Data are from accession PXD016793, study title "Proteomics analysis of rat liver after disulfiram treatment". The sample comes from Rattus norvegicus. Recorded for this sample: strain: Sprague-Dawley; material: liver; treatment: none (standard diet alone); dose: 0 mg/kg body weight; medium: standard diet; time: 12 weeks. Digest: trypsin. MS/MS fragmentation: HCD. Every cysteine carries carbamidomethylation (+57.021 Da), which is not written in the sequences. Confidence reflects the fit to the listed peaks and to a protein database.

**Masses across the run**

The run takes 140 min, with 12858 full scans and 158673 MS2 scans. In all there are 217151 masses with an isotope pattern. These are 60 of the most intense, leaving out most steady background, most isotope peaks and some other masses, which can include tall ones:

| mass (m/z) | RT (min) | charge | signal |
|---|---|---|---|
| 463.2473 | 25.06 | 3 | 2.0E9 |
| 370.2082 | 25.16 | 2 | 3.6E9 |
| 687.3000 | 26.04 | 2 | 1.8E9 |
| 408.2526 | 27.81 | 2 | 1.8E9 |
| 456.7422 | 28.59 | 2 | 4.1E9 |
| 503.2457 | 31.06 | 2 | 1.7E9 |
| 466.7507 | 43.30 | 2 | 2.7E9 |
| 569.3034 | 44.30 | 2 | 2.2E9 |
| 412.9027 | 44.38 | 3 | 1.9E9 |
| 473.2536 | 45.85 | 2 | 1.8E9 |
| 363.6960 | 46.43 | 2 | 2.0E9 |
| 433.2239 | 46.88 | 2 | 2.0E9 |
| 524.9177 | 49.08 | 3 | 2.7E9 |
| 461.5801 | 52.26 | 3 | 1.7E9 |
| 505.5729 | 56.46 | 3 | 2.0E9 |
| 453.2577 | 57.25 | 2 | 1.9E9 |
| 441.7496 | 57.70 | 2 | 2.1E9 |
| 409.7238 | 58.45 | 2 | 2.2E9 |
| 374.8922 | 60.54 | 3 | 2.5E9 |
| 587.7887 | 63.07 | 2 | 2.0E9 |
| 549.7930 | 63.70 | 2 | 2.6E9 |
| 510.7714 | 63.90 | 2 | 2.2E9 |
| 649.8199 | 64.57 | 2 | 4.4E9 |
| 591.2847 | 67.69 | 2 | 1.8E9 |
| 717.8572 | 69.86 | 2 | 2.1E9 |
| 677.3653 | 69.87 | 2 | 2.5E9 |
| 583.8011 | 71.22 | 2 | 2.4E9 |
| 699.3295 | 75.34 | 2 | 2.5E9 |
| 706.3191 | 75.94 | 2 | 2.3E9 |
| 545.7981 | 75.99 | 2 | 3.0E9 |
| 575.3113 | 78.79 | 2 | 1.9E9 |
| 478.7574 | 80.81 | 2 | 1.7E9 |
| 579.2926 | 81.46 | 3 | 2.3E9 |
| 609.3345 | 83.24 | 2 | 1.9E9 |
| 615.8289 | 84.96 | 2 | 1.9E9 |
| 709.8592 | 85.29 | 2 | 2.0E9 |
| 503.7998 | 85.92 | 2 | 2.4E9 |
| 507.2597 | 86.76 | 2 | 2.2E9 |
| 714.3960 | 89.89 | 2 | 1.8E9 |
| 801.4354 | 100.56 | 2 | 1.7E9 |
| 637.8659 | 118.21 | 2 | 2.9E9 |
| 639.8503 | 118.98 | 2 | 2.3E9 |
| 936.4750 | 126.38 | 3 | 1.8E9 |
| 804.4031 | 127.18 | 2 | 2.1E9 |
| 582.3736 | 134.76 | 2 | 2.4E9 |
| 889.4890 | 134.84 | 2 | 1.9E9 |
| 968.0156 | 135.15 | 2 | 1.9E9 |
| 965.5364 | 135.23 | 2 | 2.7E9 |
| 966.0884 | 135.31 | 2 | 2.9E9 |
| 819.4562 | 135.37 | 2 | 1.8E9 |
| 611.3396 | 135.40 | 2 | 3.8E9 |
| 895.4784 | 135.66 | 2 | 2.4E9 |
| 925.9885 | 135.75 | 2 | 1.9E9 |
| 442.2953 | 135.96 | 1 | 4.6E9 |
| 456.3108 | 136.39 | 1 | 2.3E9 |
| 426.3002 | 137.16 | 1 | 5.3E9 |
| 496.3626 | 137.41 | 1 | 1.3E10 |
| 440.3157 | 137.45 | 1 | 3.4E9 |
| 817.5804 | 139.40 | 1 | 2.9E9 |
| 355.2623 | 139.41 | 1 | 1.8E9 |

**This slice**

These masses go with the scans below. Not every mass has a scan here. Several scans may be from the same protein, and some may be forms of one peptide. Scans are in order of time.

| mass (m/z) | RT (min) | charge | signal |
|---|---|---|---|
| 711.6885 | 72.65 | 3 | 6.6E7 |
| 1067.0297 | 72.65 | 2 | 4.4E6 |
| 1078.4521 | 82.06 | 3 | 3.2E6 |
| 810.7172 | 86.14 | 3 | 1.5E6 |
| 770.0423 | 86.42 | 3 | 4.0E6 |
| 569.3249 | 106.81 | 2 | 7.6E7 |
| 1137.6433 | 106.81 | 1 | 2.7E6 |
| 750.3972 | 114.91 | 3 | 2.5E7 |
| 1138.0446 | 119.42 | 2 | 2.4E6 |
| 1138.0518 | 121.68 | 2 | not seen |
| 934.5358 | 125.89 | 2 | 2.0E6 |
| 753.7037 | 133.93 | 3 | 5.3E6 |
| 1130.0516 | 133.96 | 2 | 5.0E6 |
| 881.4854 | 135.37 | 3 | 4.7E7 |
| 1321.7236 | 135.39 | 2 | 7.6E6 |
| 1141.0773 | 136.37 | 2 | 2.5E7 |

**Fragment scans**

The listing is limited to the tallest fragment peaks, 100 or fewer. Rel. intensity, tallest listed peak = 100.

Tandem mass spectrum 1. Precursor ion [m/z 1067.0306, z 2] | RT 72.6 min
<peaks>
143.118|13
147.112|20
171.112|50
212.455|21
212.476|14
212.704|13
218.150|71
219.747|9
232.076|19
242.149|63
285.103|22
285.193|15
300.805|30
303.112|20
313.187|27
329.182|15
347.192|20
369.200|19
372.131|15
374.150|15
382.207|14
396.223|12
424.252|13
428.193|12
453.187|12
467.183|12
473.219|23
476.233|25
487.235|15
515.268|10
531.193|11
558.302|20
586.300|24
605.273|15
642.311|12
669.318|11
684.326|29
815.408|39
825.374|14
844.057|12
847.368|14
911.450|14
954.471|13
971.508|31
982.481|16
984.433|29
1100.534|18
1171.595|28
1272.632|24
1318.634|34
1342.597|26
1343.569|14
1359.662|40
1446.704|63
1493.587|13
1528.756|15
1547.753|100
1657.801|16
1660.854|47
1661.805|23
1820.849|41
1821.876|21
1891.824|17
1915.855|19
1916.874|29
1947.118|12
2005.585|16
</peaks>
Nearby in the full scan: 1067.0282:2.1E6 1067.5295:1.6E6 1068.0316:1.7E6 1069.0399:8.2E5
Peptide call: VAAACLTSSTAERPLEEEAK
ID confidence: near certain
From: Glycerate kinase (Glyctk, Q0VGK3)
Fragment annotation: y1 +K at 147.11; y2 +A at 218.15; y3 +E at 347.19; y4 +E at 476.23; y5 +E at 605.27; y7 +PL at 815.41; y8 +R at 971.51; y10 +AE at 1171.60; y11 +T at 1272.63; y12 +S at 1359.66; y13 +S at 1446.70; y14 +T at 1547.75; y15 +L at 1660.85; y16 +C at 1820.85; b2 +VA at 171.11; b3 +A at 242.15; b4 +A at 313.19; b5 +C at 473.22; b6 +L at 586.30; b13 at 1318.63; b15 +PL at 1528.76; b16 +E at 1657.80; y3-H2O at 329.18; y8-NH3 at 954.47; a2 at 143.12; a4 at 285.19; a6 at 558.30; AC internal at 232.08; AAC internal at 303.11; AAAC internal at 374.15

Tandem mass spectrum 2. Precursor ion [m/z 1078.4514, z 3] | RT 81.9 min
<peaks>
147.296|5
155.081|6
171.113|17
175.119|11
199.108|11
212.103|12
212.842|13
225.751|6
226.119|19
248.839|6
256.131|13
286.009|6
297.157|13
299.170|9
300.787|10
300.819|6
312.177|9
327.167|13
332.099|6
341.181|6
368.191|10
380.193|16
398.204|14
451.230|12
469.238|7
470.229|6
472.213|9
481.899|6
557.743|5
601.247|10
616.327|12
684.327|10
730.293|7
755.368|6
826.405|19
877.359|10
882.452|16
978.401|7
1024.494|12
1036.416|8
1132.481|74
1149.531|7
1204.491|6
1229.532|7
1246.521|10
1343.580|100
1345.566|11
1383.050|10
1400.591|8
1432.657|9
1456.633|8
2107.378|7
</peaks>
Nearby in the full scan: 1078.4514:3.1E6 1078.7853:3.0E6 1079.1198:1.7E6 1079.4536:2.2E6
Peptide call: TPGAAASGAAASSNDGNCGCLPNPGTFEECHR
ID confidence: near certain
From: Mitochondrial import receptor subunit TOM40 homolog (Tomm40, Q75Q40)
Fragment annotation: y1 +R at 175.12; y2 +H at 312.18; y3 +C at 472.21; y4 +E at 601.25; y5 +E at 730.29; y6 +F at 877.36; y7 +T at 978.40; y9 +PG at 1132.48; y10 +N at 1246.52; y11 +P at 1343.58; y21(2+) at 1204.49; y26(2+) at 1383.05; b2 +TP at 199.11; b3 +G at 256.13; b4 +A at 327.17; b5 +A at 398.20; b6 +A at 469.24; b9 +SGA at 684.33; b10 +A at 755.37; b11 +A at 826.41; b15 at 1229.53; b17 +GN at 1400.59; y9-H2O(2+) at 557.74; b5-H2O at 380.19; b6-H2O at 451.23; a2 at 171.11; a4 at 299.17; PG internal at 155.08; PN internal at 212.10; PGA internal at 226.12; PGAA internal at 297.16; GNC internal at 332.10; PGAAA internal at 368.19

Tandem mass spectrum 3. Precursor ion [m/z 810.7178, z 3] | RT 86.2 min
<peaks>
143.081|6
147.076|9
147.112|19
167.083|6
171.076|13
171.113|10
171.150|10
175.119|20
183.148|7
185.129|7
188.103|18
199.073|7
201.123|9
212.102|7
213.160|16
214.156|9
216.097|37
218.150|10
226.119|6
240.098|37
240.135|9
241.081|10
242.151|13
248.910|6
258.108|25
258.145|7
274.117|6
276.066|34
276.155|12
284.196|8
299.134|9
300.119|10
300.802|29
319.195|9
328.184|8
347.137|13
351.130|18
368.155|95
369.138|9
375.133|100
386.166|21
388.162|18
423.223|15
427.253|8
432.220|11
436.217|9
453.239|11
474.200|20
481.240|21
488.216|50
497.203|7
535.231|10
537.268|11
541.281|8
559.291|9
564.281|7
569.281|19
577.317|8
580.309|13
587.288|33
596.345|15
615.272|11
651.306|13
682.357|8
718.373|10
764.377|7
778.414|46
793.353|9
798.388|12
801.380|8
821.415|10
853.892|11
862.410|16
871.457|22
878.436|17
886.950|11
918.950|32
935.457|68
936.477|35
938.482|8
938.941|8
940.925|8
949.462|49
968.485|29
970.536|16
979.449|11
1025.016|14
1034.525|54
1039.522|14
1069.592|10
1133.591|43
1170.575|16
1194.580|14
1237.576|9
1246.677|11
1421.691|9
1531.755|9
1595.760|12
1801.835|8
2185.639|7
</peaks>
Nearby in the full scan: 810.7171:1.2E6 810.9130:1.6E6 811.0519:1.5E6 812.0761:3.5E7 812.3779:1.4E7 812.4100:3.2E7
Peptide call: NTTSEPPEYQLMTGAQIHQER
ID confidence: very likely
From: Translation initiation factor IF-3, mitochondrial (Mtif3, B0BNE9)
Fragment annotation: y1 +R at 175.12; y3 +QE at 432.22; y4 +H at 569.28; y5 +I at 682.36; y8 +GAQ at 938.48; y9 +T at 1039.52; y10 +M at 1170.58; y16(2+) at 949.46; b2 +NT at 216.10; b2-NH3 at 199.07; b3-H2O at 299.13; b3-NH3 at 300.12; b4-H2O at 386.17; a2 at 188.10
Probably co-isolated: CDVIVVGGGISGM[+15.9949]AAAK, 2+, precursor 810.91. Ions: y1 at 147.11; y2 at 218.15; b2 at 276.07; b3 at 375.13; b4 at 488.22; y6 at 564.28; b5 at 587.29; y9 at 821.42; y10 at 878.44; y11 at 935.46; y12 at 1034.53; y13 at 1133.59; y14 at 1246.68

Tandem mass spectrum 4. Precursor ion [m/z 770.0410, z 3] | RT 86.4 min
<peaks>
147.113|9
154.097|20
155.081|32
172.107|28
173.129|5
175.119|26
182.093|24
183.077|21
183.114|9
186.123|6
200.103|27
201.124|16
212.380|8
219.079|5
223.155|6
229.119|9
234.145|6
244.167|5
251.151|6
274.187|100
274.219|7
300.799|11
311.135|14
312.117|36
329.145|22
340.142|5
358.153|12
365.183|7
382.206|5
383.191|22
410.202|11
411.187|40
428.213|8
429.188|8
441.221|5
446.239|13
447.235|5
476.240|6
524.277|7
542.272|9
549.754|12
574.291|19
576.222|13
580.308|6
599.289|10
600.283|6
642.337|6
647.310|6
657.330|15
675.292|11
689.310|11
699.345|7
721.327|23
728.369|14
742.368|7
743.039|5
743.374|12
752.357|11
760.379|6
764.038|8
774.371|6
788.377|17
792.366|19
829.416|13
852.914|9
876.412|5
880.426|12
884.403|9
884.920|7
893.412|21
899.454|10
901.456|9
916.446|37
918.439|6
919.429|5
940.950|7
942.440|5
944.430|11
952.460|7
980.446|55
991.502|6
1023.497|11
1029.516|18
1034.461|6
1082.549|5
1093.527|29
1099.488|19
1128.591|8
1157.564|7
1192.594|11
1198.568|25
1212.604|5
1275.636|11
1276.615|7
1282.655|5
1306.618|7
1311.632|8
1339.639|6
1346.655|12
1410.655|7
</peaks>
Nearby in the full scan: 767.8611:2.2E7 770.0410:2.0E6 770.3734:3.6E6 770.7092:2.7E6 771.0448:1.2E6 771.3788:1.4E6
Peptide call: QAEVLGYHAM[+15.9949]VLSTAM[+15.9949]QGDVR
ID confidence: near certain
From: Glycerate kinase (Glyctk, Q0VGK3)
Fragment annotation: y1 +R at 175.12; y2 +V at 274.19; y4 +GD at 446.24; y5 +Q at 574.29; y6 +M[+15.9949] at 721.33; y7 +A at 792.37; y8 +T at 893.41; y9 +S at 980.45; y10 +L at 1093.53; y11 +V at 1192.59; y12 +M[+15.9949] at 1339.64; y13 +A at 1410.66; y14(2+) +H at 774.37; y16(2+) +GY at 884.40; y17(2+) +L at 940.95; b2 +QA at 200.10; b3 +E at 329.15; b4 +V at 428.21; y6-CH4SO at 657.33; y7-CH4SO at 728.37; y8-CH4SO at 829.42; y9-CH4SO at 916.45; y12-CH4SO at 1275.64; y14-CH4SO(2+) at 742.37; b2-H2O at 182.09; b2-NH3 at 183.08; b3-H2O at 311.14; b3-NH3 at 312.12; b4-H2O at 410.20; b4-NH3 at 411.19; b5-NH3 at 524.28; b6-H2O at 580.31; b7-H2O at 743.37; b8-H2O at 880.43; b9-NH3 at 952.46; b9-H2O(2+) at 476.24; b10-NH3 at 1099.49; b10-H2O(2+) at 549.75; b11-NH3 at 1198.57; b11-H2O(2+) at 599.29; b12-NH3 at 1311.63; b13-H2O(2+) at 699.35; a2 at 172.11; prec-H2O(3+) at 764.04; LS-CO internal at 173.13; LS-H2O internal at 183.11; LS internal at 201.12; AM[+15.9949] internal at 219.08; EV internal at 229.12; GYH internal at 358.15; GYHA internal at 429.19

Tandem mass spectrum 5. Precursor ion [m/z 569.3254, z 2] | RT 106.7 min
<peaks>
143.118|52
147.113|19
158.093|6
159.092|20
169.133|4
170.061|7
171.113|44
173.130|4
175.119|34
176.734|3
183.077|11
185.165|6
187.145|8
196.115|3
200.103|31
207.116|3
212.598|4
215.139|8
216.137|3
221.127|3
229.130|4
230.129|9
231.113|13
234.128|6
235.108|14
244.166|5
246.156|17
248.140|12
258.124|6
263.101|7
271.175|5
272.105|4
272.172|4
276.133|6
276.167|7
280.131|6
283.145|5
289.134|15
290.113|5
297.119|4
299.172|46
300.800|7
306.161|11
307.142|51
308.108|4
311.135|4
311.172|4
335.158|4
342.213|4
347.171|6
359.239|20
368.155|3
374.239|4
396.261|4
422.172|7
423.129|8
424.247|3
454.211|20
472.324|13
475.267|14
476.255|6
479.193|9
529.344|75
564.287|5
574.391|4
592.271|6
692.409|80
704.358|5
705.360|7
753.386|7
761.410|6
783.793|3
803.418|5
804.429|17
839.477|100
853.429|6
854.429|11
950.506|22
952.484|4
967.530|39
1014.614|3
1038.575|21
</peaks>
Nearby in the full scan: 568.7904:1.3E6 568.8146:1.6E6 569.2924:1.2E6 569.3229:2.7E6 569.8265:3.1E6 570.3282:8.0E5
Peptide call: VAQFYGLLAR
ID confidence: near certain
From: Glycerate kinase (Glyctk, Q0VGK3)
Fragment annotation: y1 +R at 175.12; y2 +A at 246.16; y3 +L at 359.24; y4 +L at 472.32; y5 +G at 529.34; y6 +Y at 692.41; y7 +F at 839.48; y8 +Q at 967.53; y9 +A at 1038.58; b2 +VA at 171.11; b3 +Q at 299.17; y1-NH3 at 158.09; y2-NH3 at 229.13; y3-NH3 at 342.21; y8-NH3 at 950.51; b5-NH3 at 592.27; a2 at 143.12; a3 at 271.18; AQ internal at 200.10; QF-CO internal at 248.14; QF internal at 276.13; AQF internal at 347.17

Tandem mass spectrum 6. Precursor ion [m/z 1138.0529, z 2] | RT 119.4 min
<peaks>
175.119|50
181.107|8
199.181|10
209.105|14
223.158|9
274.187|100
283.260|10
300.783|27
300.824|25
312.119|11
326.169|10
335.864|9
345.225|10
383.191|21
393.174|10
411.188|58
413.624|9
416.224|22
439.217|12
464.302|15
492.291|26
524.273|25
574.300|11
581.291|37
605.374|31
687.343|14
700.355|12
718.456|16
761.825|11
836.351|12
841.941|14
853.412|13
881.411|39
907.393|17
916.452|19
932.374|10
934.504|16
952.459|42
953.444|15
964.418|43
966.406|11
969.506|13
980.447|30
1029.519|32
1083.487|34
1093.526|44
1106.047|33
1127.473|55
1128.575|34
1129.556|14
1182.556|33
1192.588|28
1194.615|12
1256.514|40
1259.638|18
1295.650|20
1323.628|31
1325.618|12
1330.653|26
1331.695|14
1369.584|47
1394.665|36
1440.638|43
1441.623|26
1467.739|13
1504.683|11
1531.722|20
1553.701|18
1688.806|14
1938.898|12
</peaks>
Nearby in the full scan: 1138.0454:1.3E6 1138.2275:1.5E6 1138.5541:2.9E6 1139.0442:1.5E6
Against scan 4, the neutral mass is about 33.01 Da lighter. Recurring here: scan 4's y1, y2, y5, y9, y10 and y11.
Peptide call: [-17.0265]-QAEVLGYHAMVLSTAM[+15.9949]QGDVR
ID confidence: very likely
From: Glycerate kinase (Glyctk, Q0VGK3)
Fragment annotation: y1 +R at 175.12; y2 +V at 274.19; y5 +QGD at 574.30; y9 at 980.45; y10 +L at 1093.53; y11 +V at 1192.59; y12 +M at 1323.63; y13 +A at 1394.67; y14 +H at 1531.72; b3 +[-17.0265]-QAE at 312.12; b4 +V at 411.19; b5 +L at 524.27; b6 +G at 581.29; b8 +YH at 881.41; b9 +A at 952.46; b10 +M at 1083.49; b11 +V at 1182.56; b12 +L at 1295.65; y9-CH4SO at 916.45; y12-CH4SO at 1259.64; y14-CH4SO at 1467.74; b4-H2O at 393.17; a4 at 383.19; a8 at 853.41; prec-CH4SO(2+) at 1106.05

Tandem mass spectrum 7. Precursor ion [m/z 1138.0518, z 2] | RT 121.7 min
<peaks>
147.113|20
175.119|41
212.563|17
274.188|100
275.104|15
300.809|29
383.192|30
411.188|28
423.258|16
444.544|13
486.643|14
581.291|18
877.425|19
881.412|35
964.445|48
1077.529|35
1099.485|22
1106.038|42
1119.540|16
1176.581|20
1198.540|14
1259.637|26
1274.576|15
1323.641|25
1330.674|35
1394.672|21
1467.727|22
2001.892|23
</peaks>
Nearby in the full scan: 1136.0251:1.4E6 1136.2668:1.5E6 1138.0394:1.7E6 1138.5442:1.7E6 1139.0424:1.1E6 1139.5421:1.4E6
The same precursor as scan 6, but 2 min later. A modification may sit on another residue here, which would move the fragments between the two sites. Shared peaks include scan 6's b4, b6, b8, y1, y2, y12 and y13.
Peptide call: [-17.0265]-QAEVLGYHAM[+15.9949]VLSTAMQGDVR
ID confidence: near certain
From: Glycerate kinase (Glyctk, Q0VGK3)
Fragment annotation: y1 +R at 175.12; y2 +V at 274.19; y8 at 877.43; y9 +S at 964.45; y10 +L at 1077.53; y11 +V at 1176.58; y12 +M[+15.9949] at 1323.64; y13 +A at 1394.67; b4 at 411.19; b6 +LG at 581.29; b8 +YH at 881.41; b10 +AM[+15.9949] at 1099.49; b11 +V at 1198.54; b19 at 2001.89; y12-CH4SO at 1259.64; y13-CH4SO at 1330.67; y14-CH4SO at 1467.73; a4 at 383.19; prec-CH4SO(2+) at 1106.04

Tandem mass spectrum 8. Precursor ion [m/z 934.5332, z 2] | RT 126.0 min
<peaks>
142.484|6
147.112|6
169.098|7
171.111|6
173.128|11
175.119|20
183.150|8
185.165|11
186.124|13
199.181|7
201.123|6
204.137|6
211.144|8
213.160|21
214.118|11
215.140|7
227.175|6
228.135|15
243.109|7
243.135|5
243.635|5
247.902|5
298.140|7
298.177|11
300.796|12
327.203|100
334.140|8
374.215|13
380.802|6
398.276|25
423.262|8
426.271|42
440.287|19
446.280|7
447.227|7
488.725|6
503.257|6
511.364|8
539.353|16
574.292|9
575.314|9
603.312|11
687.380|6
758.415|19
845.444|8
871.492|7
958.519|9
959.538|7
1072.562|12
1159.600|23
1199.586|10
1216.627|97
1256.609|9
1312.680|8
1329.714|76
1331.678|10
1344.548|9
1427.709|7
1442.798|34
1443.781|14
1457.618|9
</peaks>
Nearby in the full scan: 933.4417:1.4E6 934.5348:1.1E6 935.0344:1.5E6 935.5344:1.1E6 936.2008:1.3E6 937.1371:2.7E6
Peptide call: VLNVIIGSNSLALAEAQR
ID confidence: near certain
From: Glycerate kinase (Glyctk, Q0VGK3)
Fragment annotation: y1 +R at 175.12; y3 +AQ at 374.22; y4 +E at 503.26; y5 +A at 574.29; y6 +L at 687.38; y7 +A at 758.42; y8 +L at 871.49; y9 +S at 958.52; y10 +N at 1072.56; y11 +S at 1159.60; y12 +G at 1216.63; y13 +I at 1329.71; y14 +I at 1442.80; b2 +VL at 213.16; b3 +N at 327.20; b4 +V at 426.27; b5 +I at 539.35; y12-NH3 at 1199.59; y13-NH3 at 1312.68; a2 at 185.17; a4 at 398.28; IG internal at 171.11; SL-CO internal at 173.13; NV-CO internal at 186.12; II-CO internal at 199.18; SL internal at 201.12; NV internal at 214.12; II internal at 227.18; LN internal at 228.14; LNVI internal at 440.29

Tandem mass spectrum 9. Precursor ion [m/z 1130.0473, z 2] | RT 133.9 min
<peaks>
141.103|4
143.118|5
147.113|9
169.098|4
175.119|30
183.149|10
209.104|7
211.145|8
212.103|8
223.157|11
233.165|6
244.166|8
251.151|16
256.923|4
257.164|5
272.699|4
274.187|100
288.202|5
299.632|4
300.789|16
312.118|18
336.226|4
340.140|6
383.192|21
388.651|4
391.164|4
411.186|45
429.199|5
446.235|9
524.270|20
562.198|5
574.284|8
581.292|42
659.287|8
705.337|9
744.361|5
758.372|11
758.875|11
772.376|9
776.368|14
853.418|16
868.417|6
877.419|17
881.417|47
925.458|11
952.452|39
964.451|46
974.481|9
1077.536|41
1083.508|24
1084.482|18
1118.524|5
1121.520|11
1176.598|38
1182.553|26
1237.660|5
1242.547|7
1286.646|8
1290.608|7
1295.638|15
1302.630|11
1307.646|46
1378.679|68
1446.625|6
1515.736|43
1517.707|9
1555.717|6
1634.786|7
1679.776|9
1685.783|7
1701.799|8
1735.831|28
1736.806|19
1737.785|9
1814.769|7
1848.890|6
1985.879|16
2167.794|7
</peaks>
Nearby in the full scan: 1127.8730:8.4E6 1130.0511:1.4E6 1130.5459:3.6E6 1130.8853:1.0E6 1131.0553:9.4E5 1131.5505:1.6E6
Against scan 7, this peptide measures about 16.01 Da lighter. Recurring here: that scan's b6, b8, y1, y2, y8, y9, y10 and y11. Shifted by that mass: that scan's b11 to 1182.55, b19 to 1985.88, y12 to 1307.65, y13 to 1378.68.
Peptide call: [-17.0265]-QAEVLGYHAMVLSTAMQGDVR
ID confidence: near certain
From: Glycerate kinase (Glyctk, Q0VGK3)
Fragment annotation: y1 +R at 175.12; y2 +V at 274.19; y4 +GD at 446.24; y5 +Q at 574.28; y6 +M at 705.34; y7 +A at 776.37; y8 +T at 877.42; y9 +S at 964.45; y10 +L at 1077.54; y11 +V at 1176.60; y12 +M at 1307.65; y13 +A at 1378.68; y14 +H at 1515.74; y14(2+) at 758.37; y16 +GY at 1735.83; y16(2+) at 868.42; y17 +L at 1848.89; y18(2+) +V at 974.48; b3 +[-17.0265]-QAE at 312.12; b4 +V at 411.19; b5 +L at 524.27; b6 +G at 581.29; b7 +Y at 744.36; b8 +H at 881.42; b9 +A at 952.45; b10 +M at 1083.51; b11 +V at 1182.55; b12 +L at 1295.64; b16 at 1685.78; b19 +QGD at 1985.88; y2-NH3 at 257.16; y12-NH3 at 1290.61; a4 at 383.19; a8 at 853.42; prec-NH3(2+) at 1121.52; HA internal at 209.10; HAM internal at 340.14; STAM internal at 391.16; y14(2+) isotope at 758.88

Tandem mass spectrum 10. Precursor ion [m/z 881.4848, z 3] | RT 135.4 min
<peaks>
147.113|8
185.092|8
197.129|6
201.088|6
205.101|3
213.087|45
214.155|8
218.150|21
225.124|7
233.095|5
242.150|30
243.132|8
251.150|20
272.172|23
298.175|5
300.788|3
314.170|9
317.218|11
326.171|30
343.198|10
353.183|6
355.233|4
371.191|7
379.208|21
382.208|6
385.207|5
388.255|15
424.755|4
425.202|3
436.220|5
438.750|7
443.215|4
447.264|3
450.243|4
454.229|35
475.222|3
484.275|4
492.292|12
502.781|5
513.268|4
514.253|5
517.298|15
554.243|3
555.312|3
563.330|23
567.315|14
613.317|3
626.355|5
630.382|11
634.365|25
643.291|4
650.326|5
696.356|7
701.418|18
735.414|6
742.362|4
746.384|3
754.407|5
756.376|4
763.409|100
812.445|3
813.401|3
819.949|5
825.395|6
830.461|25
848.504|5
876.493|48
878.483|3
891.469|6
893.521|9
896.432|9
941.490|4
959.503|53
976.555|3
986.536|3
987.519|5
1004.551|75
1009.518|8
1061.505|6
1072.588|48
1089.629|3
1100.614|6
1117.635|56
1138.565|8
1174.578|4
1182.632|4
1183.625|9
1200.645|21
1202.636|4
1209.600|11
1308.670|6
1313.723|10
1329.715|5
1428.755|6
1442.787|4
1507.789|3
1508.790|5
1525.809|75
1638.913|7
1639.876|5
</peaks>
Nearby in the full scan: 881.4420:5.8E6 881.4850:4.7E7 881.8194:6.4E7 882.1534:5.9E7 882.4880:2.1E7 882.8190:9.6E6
Peptide call: LHQLAAELQLPDLQLEEALEAVAK
ID confidence: near certain
From: Glycerate kinase (Glyctk, Q0VGK3)
Fragment annotation: y1 +K at 147.11; y2 +A at 218.15; y3 +V at 317.22; y4 +A at 388.26; y5 +E at 517.30; y6 +L at 630.38; y7 +A at 701.42; y8 +E at 830.46; y9 +E at 959.50; y10 +L at 1072.59; y11 +Q at 1200.65; y12 +L at 1313.72; y13 +D at 1428.76; y14 +P at 1525.81; y15(2+) +L at 819.95; b2 +LH at 251.15; b3 +Q at 379.21; b4 +L at 492.29; b5 +A at 563.33; b6 +A at 634.37; b7 +E at 763.41; b7(2+) at 382.21; b8 +L at 876.49; b8(2+) at 438.75; b9 +Q at 1004.55; b9(2+) at 502.78; b10 +L at 1117.64; b12 +PD at 1329.72; b13 +L at 1442.79; y8-H2O at 812.45; y9-H2O at 941.49; y11-H2O at 1182.63; y11-NH3 at 1183.63; y14-H2O at 1507.79; y14-NH3 at 1508.79; y14-H2O(2+) at 754.41; b7-NH3 at 746.38; b9-H2O at 986.54; b9-NH3 at 987.52; b10-NH3 at 1100.61; a7 at 735.41; a9 at 976.56; PD-CO internal at 185.09; AE internal at 201.09; PD internal at 213.09; QL-CO internal at 214.16; EL-H2O internal at 225.12; QL internal at 242.15; EL internal at 243.13; AEL internal at 314.17; LPD internal at 326.17; ELQ-H2O internal at 353.18; LQL internal at 355.23; ELQ internal at 371.19; LAAE internal at 385.21; LEEA internal at 443.22; HQLA internal at 450.24; QLPD internal at 454.23; ELQL internal at 484.28; PDLQL internal at 567.32; PDLQLE internal at 696.36

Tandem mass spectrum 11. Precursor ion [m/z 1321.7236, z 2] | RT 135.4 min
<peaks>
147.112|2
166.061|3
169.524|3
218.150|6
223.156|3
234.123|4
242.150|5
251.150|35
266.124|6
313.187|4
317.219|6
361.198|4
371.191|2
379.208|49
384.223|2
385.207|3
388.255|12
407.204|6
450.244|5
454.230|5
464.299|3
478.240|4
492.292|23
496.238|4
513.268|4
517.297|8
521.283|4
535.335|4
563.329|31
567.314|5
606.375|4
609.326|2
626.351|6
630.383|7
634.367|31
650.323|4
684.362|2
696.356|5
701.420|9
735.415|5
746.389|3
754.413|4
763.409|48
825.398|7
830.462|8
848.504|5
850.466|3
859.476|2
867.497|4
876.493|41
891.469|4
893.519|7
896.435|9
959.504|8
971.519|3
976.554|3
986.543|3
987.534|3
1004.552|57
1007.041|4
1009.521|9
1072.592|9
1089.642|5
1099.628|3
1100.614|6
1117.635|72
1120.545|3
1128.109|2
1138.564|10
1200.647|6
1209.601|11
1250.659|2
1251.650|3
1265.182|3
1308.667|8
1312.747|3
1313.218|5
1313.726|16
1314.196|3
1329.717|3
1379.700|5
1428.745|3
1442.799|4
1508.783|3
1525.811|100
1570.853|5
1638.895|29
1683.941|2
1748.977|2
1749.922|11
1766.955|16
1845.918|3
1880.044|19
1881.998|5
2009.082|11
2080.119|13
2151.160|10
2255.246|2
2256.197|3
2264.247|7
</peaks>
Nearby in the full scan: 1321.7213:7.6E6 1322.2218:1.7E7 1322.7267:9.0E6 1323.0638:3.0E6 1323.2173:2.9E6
The same neutral mass as scan 10, at another charge and at about the same time. The peaks in common include that scan's y6, y7, y8, y9, y10, y11, y12 and y14.
Peptide call: LHQLAAELQLPDLQLEEALEAVAK
ID confidence: near certain
From: Glycerate kinase (Glyctk, Q0VGK3)
Fragment annotation: y1 +K at 147.11; y2 +A at 218.15; y3 +V at 317.22; y4 +A at 388.26; y5 +E at 517.30; y6 +L at 630.38; y7 +A at 701.42; y8 +E at 830.46; y9 +E at 959.50; y10 +L at 1072.59; y11 +Q at 1200.65; y12 +L at 1313.73; y14 +PD at 1525.81; y15 +L at 1638.90; y16 +Q at 1766.96; y17 +L at 1880.04; y18 +E at 2009.08; y19 +A at 2080.12; y20 +A at 2151.16; y21 +L at 2264.25; y23(2+) +HQ at 1265.18; b2 +LH at 251.15; b3 +Q at 379.21; b4 +L at 492.29; b5 +A at 563.33; b6 +A at 634.37; b7 +E at 763.41; b8 +L at 876.49; b9 +Q at 1004.55; b10 +L at 1117.64; b12 +PD at 1329.72; b13 +L at 1442.80; b14 +Q at 1570.85; b15 +L at 1683.94; b17(2+) +EE at 971.52; b18(2+) +A at 1007.04; b20(2+) +LE at 1128.11; y14-NH3 at 1508.78; y16-NH3 at 1749.92; b3-H2O at 361.20; b7-NH3 at 746.39; b9-H2O at 986.54; b9-NH3 at 987.53; b10-H2O at 1099.63; b10-NH3 at 1100.61; a2 at 223.16; a4 at 464.30; a5 at 535.34; a6 at 606.38; a7 at 735.42; a8 at 848.50; a9 at 976.55; a10 at 1089.64; prec-NH3(2+) at 1313.22; QL internal at 242.15; HQ internal at 266.12; QLA internal at 313.19; ELQ internal at 371.19; QLAA internal at 384.22; LAAE internal at 385.21; HQLA internal at 450.24; QLPD internal at 454.23; PDLQL internal at 567.31; PDLQLE internal at 696.36

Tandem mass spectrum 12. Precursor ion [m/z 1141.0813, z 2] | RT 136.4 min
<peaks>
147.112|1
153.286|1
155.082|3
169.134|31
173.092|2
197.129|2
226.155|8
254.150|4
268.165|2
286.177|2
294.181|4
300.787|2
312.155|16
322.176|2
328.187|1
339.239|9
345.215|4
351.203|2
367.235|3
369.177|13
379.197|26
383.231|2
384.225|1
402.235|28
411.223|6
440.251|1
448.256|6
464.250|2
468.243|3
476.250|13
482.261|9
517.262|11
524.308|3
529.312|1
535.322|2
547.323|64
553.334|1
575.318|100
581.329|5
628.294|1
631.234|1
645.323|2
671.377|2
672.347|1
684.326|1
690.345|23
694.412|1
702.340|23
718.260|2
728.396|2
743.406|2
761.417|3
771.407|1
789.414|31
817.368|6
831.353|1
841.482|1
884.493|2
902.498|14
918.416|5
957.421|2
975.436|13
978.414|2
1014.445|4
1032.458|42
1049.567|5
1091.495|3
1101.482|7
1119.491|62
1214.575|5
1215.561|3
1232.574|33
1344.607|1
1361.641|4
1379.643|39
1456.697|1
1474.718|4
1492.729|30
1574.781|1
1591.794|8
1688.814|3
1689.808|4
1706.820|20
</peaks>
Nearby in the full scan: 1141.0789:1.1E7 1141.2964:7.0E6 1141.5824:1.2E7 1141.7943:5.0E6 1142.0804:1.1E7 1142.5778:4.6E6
Peptide call: [-17.0265]-QPLGPVDVLFLSGGTDGQDGPTK
ID confidence: very likely
From: Glycerate kinase (Glyctk, Q0VGK3)
Fragment annotation: y1 +K at 147.11; y3 +PT at 345.22; y4 +G at 402.24; y5 +D at 517.26; y6 +Q at 645.32; y7 +G at 702.34; y8 +D at 817.37; y9 +T at 918.42; y10 +G at 975.44; y11 +G at 1032.46; y12 +S at 1119.49; y13 +L at 1232.57; y14 +F at 1379.64; y15 +L at 1492.73; y16 +V at 1591.79; y17 +D at 1706.82; b3 +[-17.0265]-QPL at 322.18; b4 +G at 379.20; b5 +P at 476.25; b6 +V at 575.32; b7 +D at 690.35; b8 +V at 789.41; b9 +L at 902.50; b10 +F at 1049.57; y3-NH3 at 328.19; y4-H2O at 384.23; y6-NH3 at 628.29; y7-H2O at 684.33; y10-H2O at 957.42; y11-H2O at 1014.45; y12-H2O at 1101.48; y13-H2O at 1214.58; y14-H2O at 1361.64; y15-H2O at 1474.72; y16-NH3 at 1574.78; y17-H2O at 1688.81; y17-NH3 at 1689.81; b8-H2O at 771.41; b9-H2O at 884.49; a3 at 294.18; a4 at 351.20; a5 at 448.26; a6 at 547.32; a8 at 761.42; GP internal at 155.08; PV-CO internal at 169.13; PV internal at 197.13; GPV internal at 254.15; PLG internal at 268.17; PVD internal at 312.16; LGPV internal at 367.24; GPVD internal at 369.18; PVDV internal at 411.22; PVDVL internal at 524.31; PVDVLF internal at 671.38

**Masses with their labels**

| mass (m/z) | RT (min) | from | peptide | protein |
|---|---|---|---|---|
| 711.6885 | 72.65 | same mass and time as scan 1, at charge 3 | VAAACLTSSTAERPLEEEAK | Glyctk |
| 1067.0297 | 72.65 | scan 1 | VAAACLTSSTAERPLEEEAK | Glyctk |
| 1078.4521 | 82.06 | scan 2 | TPGAAASGAAASSNDGNCGCLPNPGTFEECHR | Tomm40 |
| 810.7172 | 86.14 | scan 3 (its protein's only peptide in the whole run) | NTTSEPPEYQLMTGAQIHQER | Mtif3 (rests on one peptide) |
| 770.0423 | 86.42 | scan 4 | QAEVLGYHAM[+15.9949]VLSTAM[+15.9949]QGDVR | Glyctk |
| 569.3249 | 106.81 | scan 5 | VAQFYGLLAR | Glyctk |
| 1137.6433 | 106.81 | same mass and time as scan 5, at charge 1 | VAQFYGLLAR | Glyctk |
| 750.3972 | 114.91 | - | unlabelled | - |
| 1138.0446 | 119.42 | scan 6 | [-17.0265]-QAEVLGYHAMVLSTAM[+15.9949]QGDVR | Glyctk |
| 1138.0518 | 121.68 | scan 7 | [-17.0265]-QAEVLGYHAM[+15.9949]VLSTAMQGDVR | Glyctk |
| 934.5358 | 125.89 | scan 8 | VLNVIIGSNSLALAEAQR | Glyctk |
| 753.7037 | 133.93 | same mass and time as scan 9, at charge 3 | [-17.0265]-QAEVLGYHAMVLSTAMQGDVR | Glyctk |
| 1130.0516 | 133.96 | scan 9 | [-17.0265]-QAEVLGYHAMVLSTAMQGDVR | Glyctk |
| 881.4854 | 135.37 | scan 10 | LHQLAAELQLPDLQLEEALEAVAK | Glyctk |
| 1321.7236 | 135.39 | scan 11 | LHQLAAELQLPDLQLEEALEAVAK | Glyctk |
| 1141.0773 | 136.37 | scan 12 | [-17.0265]-QPLGPVDVLFLSGGTDGQDGPTK | Glyctk |

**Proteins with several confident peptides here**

- Scans 1, 4, 5, 6, 7, 8, 9, 10, 11 and 12: 6 peptides of Glycerate kinase (Glyctk, Q0VGK3). These scans cover residues 304-342, 344-397 and 437-459 of its 523 residues.